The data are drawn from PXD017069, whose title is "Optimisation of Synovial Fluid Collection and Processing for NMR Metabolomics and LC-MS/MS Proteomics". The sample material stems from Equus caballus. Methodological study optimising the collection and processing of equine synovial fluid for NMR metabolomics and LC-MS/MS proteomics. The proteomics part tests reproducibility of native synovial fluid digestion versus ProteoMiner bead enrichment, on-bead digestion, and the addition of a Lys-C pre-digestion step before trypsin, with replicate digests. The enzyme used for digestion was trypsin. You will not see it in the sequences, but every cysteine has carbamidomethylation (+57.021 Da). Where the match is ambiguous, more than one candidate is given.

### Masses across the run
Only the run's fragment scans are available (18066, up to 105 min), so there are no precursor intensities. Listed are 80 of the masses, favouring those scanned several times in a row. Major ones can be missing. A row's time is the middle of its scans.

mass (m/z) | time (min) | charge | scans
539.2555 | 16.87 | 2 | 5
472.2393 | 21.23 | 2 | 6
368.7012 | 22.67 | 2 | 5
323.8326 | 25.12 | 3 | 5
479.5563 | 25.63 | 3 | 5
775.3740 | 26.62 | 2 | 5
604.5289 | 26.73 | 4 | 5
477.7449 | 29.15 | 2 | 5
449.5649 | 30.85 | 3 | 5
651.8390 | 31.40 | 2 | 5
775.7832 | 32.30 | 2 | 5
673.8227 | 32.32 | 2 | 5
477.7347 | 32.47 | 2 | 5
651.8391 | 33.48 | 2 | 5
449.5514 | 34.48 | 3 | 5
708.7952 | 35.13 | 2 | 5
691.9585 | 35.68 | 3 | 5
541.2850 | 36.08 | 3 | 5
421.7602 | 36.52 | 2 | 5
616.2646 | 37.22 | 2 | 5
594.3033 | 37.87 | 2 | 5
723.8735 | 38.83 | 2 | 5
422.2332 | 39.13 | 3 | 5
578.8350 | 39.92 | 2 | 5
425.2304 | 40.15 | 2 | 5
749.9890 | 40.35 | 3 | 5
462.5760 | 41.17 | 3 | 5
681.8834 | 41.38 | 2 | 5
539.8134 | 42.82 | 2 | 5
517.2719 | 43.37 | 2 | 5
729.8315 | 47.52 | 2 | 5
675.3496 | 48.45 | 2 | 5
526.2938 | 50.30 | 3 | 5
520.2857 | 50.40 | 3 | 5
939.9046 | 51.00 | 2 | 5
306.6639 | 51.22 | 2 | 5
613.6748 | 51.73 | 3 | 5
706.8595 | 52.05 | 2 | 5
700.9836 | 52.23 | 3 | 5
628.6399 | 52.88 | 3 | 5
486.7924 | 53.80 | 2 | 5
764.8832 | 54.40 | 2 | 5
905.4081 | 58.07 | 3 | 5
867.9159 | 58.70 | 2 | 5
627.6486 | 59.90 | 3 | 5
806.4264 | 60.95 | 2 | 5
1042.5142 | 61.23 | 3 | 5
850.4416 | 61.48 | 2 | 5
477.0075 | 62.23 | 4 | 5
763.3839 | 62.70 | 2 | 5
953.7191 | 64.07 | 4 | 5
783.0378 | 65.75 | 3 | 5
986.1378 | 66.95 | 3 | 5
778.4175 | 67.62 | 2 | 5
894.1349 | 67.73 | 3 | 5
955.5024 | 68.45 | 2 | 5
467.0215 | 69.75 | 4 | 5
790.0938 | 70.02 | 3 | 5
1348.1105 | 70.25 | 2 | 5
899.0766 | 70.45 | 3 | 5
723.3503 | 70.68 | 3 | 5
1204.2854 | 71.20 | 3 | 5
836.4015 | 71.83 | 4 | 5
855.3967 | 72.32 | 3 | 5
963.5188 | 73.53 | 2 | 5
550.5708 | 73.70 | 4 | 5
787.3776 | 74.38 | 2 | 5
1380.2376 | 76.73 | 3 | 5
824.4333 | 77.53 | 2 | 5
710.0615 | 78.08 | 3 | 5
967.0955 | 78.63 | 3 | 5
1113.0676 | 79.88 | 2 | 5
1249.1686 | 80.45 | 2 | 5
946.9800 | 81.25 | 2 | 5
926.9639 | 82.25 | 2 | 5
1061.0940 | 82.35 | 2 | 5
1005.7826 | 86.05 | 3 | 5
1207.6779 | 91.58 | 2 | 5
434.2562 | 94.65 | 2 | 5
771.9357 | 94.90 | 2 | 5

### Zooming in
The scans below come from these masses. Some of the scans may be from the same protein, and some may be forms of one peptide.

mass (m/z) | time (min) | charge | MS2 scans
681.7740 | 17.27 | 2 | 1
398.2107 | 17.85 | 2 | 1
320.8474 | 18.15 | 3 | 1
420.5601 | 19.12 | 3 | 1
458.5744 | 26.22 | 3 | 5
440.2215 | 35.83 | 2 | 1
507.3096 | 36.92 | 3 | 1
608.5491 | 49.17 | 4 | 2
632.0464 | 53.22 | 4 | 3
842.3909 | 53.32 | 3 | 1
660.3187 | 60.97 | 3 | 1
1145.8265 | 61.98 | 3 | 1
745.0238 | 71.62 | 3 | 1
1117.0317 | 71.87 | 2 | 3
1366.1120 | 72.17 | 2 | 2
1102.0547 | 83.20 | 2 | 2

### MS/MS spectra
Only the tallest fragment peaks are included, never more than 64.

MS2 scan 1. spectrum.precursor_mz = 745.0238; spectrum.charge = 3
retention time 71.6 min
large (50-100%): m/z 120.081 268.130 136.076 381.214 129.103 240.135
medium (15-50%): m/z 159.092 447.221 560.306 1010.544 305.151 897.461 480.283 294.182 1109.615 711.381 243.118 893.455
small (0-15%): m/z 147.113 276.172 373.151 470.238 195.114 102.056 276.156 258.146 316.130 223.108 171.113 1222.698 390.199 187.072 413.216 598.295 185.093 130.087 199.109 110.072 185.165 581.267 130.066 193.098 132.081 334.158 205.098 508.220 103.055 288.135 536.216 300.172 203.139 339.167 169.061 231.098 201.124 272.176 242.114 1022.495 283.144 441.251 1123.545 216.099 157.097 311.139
Suggested sequence: EGFGYLSPTGTTEFWLGNEK [90%]
Protein: Fibrinogen gamma chain (FGG, F6W2Y1)
Marked peaks:
ion	m/z
a1	102.056
imm(F)	120.081
y1-H2O	129.103
y1-NH3	130.087
imm(Y)	136.076
y1	147.113
imm(W)	159.092
b2-H2O	169.061
b2	187.072
y2-H2O	258.146
y2	276.156
b3-H2O	316.130
b4-H2O	373.151
y3	390.199
y4	447.221
b5-H2O	536.216
y5	560.306
y7	893.455
y8	1022.495
y9	1123.545

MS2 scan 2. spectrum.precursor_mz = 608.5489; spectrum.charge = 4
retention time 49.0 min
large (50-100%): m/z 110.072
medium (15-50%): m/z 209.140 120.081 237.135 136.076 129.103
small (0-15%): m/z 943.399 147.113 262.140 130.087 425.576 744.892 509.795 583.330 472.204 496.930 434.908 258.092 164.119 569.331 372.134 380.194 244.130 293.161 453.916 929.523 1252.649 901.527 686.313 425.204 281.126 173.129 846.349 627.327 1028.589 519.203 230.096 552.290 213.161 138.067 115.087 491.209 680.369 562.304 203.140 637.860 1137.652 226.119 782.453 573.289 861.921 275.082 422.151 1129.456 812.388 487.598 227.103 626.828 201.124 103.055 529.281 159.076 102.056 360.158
Suggested sequence: HVSLLRPSQFHGEPCNFYDK [99%]
Protein: Complement component C8 beta chain (C8B, A0A3Q2LBD1)
Marked peaks:
ion	m/z
imm(E)	102.056
imm(H)	110.072
imm(F)	120.081
y1-H2O	129.103
y1-NH3	130.087
imm(Y)	136.076
y1	147.113
int(SL-CO)	173.129
int(SL)	201.124
a2	209.140
int(EP)	227.103
int(PC-CO)	230.096
b2	237.135
y2-H2O	244.130
int(PC)	258.092
y2	262.140
int(CN)	275.082
int(PCN)	372.134
int(CNF)	422.151
y3	425.204
b11 3+	434.908
b12 3+	453.916
y7 2+	472.204
b13 3+	496.930
b9 2+	509.795
int(PCNF)	519.203
b14 3+	529.281
b10 2+	583.330
b12 2+	680.369
y5	686.313
b13 2+	744.892
y6	846.349
y7	943.399
y9	1129.456

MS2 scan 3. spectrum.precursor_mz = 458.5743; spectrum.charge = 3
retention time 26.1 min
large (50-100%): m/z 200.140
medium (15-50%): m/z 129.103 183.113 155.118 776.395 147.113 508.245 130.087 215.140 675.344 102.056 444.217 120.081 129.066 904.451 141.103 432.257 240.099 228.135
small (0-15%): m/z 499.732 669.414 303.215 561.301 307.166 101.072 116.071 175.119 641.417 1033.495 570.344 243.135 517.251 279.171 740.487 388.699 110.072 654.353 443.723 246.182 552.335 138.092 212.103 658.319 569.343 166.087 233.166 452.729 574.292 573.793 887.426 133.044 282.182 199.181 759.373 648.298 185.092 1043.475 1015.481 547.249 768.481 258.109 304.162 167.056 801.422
Suggested sequence: NLIEQTNEERK [99%]
Protein: Clusterin (CLU, Q29482)
Marked peaks:
ion	m/z
imm(Q)	101.072
imm(E)	102.056
y1-H2O	129.103
y1-NH3	130.087
y1	147.113
a2	200.140
int(IE-CO)	215.140
b2	228.135
int(EQ-H2O)	240.099
int(IE)	243.135
int(EQ)	258.109
y2	303.215
y6 2+	388.699
y3	432.257
y7-H2O 2+	443.723
y7-NH3 2+	444.217
y7 2+	452.729
y8-H2O 2+	508.245
y8 2+	517.251
y4	561.301
y9 2+	573.793
y9 2+ M+1	574.292
y5-NH3	658.319
y5	675.344
y6-NH3	759.373
y6	776.395
y7-NH3	887.426
y7	904.451
y8-H2O	1015.481
y8	1033.495

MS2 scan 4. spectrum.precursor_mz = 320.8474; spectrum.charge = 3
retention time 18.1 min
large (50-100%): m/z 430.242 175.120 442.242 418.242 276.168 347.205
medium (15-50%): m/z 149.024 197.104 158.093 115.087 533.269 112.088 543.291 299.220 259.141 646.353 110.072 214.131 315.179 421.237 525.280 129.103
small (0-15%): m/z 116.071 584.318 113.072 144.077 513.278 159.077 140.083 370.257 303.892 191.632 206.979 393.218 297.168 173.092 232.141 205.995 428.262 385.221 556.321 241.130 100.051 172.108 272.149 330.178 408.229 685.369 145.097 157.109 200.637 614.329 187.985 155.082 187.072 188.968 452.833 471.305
Suggested sequence: TGRIDAATR [99%]
Protein: Fibrinogen gamma chain (FGG, F6W2Y1)
Marked peaks:
ion	m/z
imm(R-NH3)	112.088
int(AT-CO)	145.097
int(AT-H2O)	155.082
y1-H2O	157.109
b3 2+	158.093
b2	159.077
int(AT)	173.092
y1	175.120
int(DA)	187.072
int(GR)	214.131
y2-NH3	259.141
b5 2+	272.149
y2	276.168
b3-H2O	297.168
b3	315.179
y3-NH3	330.178
y3	347.205
int(RID)	385.221
y7-NH3 2+	393.218
y4	418.242
y8-H2O 2+	421.237
b4	428.262
y8 2+	430.242
int(GRID)	442.242
b5-H2O	525.280
y5	533.269
b5	543.291
b6	614.329
y6	646.353
b7	685.369

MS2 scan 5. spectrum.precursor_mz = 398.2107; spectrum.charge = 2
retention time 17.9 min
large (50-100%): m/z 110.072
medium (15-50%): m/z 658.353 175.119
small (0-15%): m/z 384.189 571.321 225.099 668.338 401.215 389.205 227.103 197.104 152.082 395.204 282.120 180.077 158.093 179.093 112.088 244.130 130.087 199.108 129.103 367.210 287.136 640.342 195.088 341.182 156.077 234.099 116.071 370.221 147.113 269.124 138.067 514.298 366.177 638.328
Suggested sequence: HSGIPER [99%]
Protein: Immmunoglobulin lambda light chain variable region (IGL, A0A0A1E921)
Marked peaks:
ion	m/z
imm(H)	110.072
imm(R-NH3)	112.088
y1-NH3	158.093
y1	175.119
a2	197.104
int(PE-CO)	199.108
b2	225.099
int(PE)	227.103
b3	282.120
y2-NH3	287.136
a4	367.210
y3-NH3	384.189
p-H2O 2+	389.205
b4	395.204
y3	401.215
y4	514.298
y5	571.321
y6-H2O	640.342
y6	658.353

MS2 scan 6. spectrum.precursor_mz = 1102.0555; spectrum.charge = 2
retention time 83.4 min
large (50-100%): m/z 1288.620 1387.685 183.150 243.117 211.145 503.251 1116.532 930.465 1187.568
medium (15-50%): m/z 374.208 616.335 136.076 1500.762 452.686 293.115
Suggested sequence: AEPLYELVTAADFAYSSTVR [90%]
Protein: Complement component C8 beta chain (C8B, A0A3Q2LBD1)
Marked peaks:
ion	m/z
imm(Y)	136.076
int(PL-CO)	183.150
int(PL)	211.145
int(YE)	293.115
int(PLY)	374.208
int(EPLY)	503.251
int(PLYEL)	616.335
y8	930.465
y10	1116.532
y11	1187.568
y12	1288.620
y13	1387.685
y14	1500.762

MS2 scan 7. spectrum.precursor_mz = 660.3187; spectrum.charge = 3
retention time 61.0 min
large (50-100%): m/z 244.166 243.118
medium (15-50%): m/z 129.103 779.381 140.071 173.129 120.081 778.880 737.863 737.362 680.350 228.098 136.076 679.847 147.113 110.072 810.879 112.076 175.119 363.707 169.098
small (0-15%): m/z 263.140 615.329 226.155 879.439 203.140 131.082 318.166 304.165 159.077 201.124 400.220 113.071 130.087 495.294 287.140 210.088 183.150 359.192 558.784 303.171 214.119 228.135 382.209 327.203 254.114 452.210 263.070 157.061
Suggested sequence: ASSIM[+15.9949]DELFQDRFFTR [99%]
Protein: Clusterin (CLU, Q29482)
Marked peaks:
ion	m/z
imm(F)	120.081
a2	131.082
b2	159.077
y1	175.119
b3-H2O	228.098
b4	359.192
y5 2+	363.707
y8 2+	558.784
y9 2+	615.329
y10 2+	679.847
y10 2+ M+1	680.350
y11 2+	737.362
y11 2+ M+1	737.863
y12-CH4SO 2+	778.880
y12-CH4SO 2+ M+1	779.381
y12 2+	810.879

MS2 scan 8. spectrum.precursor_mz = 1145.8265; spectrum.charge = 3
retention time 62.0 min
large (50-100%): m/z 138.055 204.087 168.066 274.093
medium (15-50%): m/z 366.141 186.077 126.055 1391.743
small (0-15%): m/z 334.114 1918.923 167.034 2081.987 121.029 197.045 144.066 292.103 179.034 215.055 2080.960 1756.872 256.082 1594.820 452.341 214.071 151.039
Suggested sequence: unidentified

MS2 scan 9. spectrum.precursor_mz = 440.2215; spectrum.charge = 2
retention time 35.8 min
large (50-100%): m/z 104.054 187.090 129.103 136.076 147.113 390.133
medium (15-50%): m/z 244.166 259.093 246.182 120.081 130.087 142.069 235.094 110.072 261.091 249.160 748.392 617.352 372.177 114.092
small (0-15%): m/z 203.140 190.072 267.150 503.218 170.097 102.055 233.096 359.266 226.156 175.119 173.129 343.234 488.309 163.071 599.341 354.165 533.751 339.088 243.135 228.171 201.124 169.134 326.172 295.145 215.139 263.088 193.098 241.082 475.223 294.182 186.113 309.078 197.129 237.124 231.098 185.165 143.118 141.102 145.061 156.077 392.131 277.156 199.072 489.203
Suggested sequence: MMEEIVK [99%]
Protein: Fibrinogen gamma chain (FGG, F6W2Y1)
Marked peaks:
ion	m/z
imm(E)	102.055
imm(M)	104.054
y1-H2O	129.103
y1-NH3	130.087
y1	147.113
y2-H2O	228.171
a2	235.094
y2	246.182
b2	263.088
int(EEI-H2O)	354.165
y3	359.266
int(EEI)	372.177
int(MEE)	390.133
b3	392.131
y4	488.309
int(MEEI)	503.218
y5-H2O	599.341
y5	617.352
y6	748.392

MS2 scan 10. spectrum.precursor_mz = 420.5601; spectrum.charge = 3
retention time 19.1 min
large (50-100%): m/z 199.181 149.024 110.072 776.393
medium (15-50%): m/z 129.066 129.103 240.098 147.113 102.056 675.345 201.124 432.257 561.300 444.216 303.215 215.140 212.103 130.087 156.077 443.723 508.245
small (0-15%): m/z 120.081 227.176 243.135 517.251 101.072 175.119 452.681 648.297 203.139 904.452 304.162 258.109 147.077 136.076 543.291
Compared with scan 3, this peptide measures about 114.04 Da lighter. The peaks in common include scan 3's y1, y2, y3, y4, y5, y6, y7 and y8 2+.
Suggested sequence: LIEQTNEERK [99%]
Protein: Clusterin (CLU, Q29482)
Marked peaks:
ion	m/z
imm(Q)	101.072
imm(E)	102.056
y1-H2O	129.103
y1-NH3	130.087
y1	147.113
a2	199.181
int(IE-CO)	215.140
b2	227.176
int(EQ-H2O)	240.098
int(IE)	243.135
int(EQ)	258.109
y2	303.215
y3	432.257
y7-H2O 2+	443.723
y7-NH3 2+	444.216
y8-H2O 2+	508.245
y8 2+	517.251
y4-H2O	543.291
y4	561.300
y5	675.345
y6	776.393
y7	904.452

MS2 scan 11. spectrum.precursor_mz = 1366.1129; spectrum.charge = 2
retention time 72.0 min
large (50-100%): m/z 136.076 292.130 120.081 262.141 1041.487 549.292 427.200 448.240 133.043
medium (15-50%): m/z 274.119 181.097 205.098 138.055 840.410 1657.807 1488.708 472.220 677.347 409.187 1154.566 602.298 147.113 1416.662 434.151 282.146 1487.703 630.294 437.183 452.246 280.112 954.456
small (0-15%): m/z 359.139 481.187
Suggested sequence: FGSYCPTTCGIADFLSNYQTSVDK [99%]
Protein: Fibrinogen gamma chain (FGG, F6W2Y1)
Marked peaks:
ion	m/z
imm(F)	120.081
imm(C(cam))	133.043
imm(Y)	136.076
y1	147.113
b2	205.098
y2	262.141
b3-H2O	274.119
b3	292.130
int(CPT)	359.139
b4-H2O	437.183
y4	448.240
y5	549.292
int(PTTCGI)	630.294
y6	677.347
y7	840.410
y8	954.456
y9	1041.487
y10	1154.566
y12	1416.662
y13	1487.703
y13 M+1	1488.708
y15	1657.807

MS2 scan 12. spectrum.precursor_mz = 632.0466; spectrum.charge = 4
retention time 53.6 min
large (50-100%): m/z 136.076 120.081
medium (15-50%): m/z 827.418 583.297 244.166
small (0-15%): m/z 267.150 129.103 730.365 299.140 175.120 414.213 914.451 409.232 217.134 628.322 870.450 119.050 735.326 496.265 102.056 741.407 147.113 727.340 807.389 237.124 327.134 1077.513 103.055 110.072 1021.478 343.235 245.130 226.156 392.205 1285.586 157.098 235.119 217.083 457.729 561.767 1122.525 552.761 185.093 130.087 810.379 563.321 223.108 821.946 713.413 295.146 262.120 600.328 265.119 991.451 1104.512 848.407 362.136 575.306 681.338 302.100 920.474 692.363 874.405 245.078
Suggested sequence: FFTREPQDTYYYSPFSSPHR [99%]
Protein: Clusterin (CLU, Q29482)
Marked peaks:
ion	m/z
imm(E)	102.056
imm(H)	110.072
imm(F)	120.081
imm(Y)	136.076
int(SP-CO)	157.098
y1	175.120
int(SP)	185.093
int(DT)	217.083
int(PF-CO)	217.134
int(PH)	235.119
int(TY-CO)	237.124
int(PF)	245.130
int(TY)	265.119
a2	267.150
b2	295.146
int(YY-CO)	299.140
int(YY)	327.134
y3-NH3	392.205
y3	409.232
y7 2+	414.213
y8 2+	457.729
y4	496.265
b9-H2O 2+	552.761
b9 2+	561.767
y5	583.297
b5	681.338
y6	730.365
y7	827.418
y8	914.451
b8	1021.478
y9	1077.513
b9-H2O	1104.512
b9	1122.525
b10	1285.586

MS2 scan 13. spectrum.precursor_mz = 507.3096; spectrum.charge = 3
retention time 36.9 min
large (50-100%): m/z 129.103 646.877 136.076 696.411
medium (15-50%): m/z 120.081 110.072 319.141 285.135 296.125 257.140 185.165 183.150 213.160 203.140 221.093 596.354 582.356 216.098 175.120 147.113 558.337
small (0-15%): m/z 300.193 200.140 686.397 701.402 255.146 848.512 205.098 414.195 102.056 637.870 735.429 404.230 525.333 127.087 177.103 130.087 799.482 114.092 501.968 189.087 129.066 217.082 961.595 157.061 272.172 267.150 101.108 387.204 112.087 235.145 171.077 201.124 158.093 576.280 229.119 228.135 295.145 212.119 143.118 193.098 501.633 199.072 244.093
Suggested sequence: KVENALIRPINPR [99%]
Protein: Vitamin K-dependent protein S (PROS1, A0A3Q2HAN3)
Marked peaks:
ion	m/z
a1	101.108
imm(E)	102.056
imm(R-NH3)	112.087
y1-NH3	158.093
y1	175.120
y2-NH3	255.146
y2	272.172
p-NH3 3+	501.633
p-NH3 3+ M+1	501.968
y9 2+	525.333
y10 2+	582.356
y5	596.354
y11-H2O 2+	637.870
y11 2+	646.877
y12 2+	696.411
y6-NH3	735.429
y7-NH3	848.512
y8-NH3	961.595

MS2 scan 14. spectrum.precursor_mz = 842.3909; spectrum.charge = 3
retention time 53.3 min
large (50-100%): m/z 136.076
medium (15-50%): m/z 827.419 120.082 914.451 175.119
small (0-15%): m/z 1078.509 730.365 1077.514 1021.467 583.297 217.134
Same neutral mass as scan 12, in a different charge state and at about the same time. Shared peaks include that scan's b8, y1, y5, y6, y7, y8 and y9.
Suggested sequence: FFTREPQDTYYYSPFSSPHR [90%]
Protein: Clusterin (CLU, Q29482)
Marked peaks:
ion	m/z
imm(F)	120.082
imm(Y)	136.076
y1	175.119
y5	583.297
y6	730.365
y7	827.419
y8	914.451
b8	1021.467
y9	1077.514
y9 M+1	1078.509

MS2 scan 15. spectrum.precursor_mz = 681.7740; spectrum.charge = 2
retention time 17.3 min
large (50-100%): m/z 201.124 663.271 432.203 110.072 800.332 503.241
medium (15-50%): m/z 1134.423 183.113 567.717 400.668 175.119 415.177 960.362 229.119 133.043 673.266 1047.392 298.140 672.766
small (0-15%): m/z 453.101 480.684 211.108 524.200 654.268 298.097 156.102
Suggested sequence: EVSSCHCAPCR [99%]
Protein: Complement component C8 beta chain (C8B, A0A3Q2LBD1)
Marked peaks:
ion	m/z
imm(H)	110.072
imm(C(cam))	133.043
y1	175.119
a2	201.124
b2-H2O	211.108
b2	229.119
int(CH)	298.097
b3-H2O	298.140
y6 2+	400.668
y3-NH3	415.177
y3	432.203
y7 2+	480.684
y4	503.241
y8 2+	524.200
y9 2+	567.717
y5	663.271
p-H2O 2+	672.766
p-H2O 2+ M+1	673.266
y6	800.332
y7	960.362
y8	1047.392
y9	1134.423

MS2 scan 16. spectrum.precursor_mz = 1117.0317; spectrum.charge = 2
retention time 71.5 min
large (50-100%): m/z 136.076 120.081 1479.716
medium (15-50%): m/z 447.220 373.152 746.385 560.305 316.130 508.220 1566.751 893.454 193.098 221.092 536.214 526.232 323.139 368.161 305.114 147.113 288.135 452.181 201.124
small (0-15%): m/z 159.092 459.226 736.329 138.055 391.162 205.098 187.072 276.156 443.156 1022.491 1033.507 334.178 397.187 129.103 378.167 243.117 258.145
Same neutral mass as scan 1, at another charge and at about the same time. The peaks in common include scan 1's b2, y1, y2, y4, y5, y7 and y8.
Suggested sequence: EGFGYLSPTGTTEFWLGNEK [99%]
Protein: Fibrinogen gamma chain (FGG, F6W2Y1)
Marked peaks:
ion	m/z
imm(F)	120.081
y1-H2O	129.103
imm(Y)	136.076
y1	147.113
imm(W)	159.092
b2	187.072
int(GY-CO)	193.098
int(LS)	201.124
int(GF)	205.098
int(GY)	221.092
y2-H2O	258.145
y2	276.156
b3-H2O	316.130
int(GYL)	334.178
int(FGY)	368.161
b4-H2O	373.152
int(TEF)	378.167
b4	391.162
y4	447.220
b5-H2O	536.214
y5	560.305
b7-H2O	736.329
y6	746.385
y7	893.454
y8	1022.491
y13	1479.716
y14	1566.751

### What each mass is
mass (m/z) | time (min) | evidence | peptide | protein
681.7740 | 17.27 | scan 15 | EVSSCHCAPCR | C8B
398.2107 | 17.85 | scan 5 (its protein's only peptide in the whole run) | HSGIPER | IGL (rests on one peptide)
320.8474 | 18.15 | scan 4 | TGRIDAATR | FGG
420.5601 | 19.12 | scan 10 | LIEQTNEERK | CLU
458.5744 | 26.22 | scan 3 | NLIEQTNEERK | CLU
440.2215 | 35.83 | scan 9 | MMEEIVK | FGG
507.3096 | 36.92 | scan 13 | KVENALIRPINPR | PROS1
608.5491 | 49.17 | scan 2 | HVSLLRPSQFHGEPCNFYDK | C8B
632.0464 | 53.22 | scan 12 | FFTREPQDTYYYSPFSSPHR | CLU
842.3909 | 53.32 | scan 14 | FFTREPQDTYYYSPFSSPHR | CLU
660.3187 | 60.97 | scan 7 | ASSIM[+15.9949]DELFQDRFFTR | CLU
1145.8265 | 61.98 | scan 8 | unlabelled | -
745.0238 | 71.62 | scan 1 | EGFGYLSPTGTTEFWLGNEK | FGG
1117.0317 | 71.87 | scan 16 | EGFGYLSPTGTTEFWLGNEK | FGG
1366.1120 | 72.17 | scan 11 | FGSYCPTTCGIADFLSNYQTSVDK | FGG
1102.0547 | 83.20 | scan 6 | AEPLYELVTAADFAYSSTVR | C8B

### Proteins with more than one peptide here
- Scans 1, 4, 9, 11 and 16: 4 peptides of Fibrinogen gamma chain (FGG, F6W2Y1). These scans cover residues 41-64, 102-110, 115-121 and 246-265 of its 444 residues.
- Scans 2, 6 and 15: 3 peptides of Complement component C8 beta chain (C8B, A0A3Q2LBD1). These scans cover residues 86-105, 467-486 and 499-509 of its 590 residues.
- Scans 3, 7, 10, 12 and 14: 4 peptides of Clusterin (CLU, Q29482). These scans cover residues 57-67 and 182-213 of its 449 residues.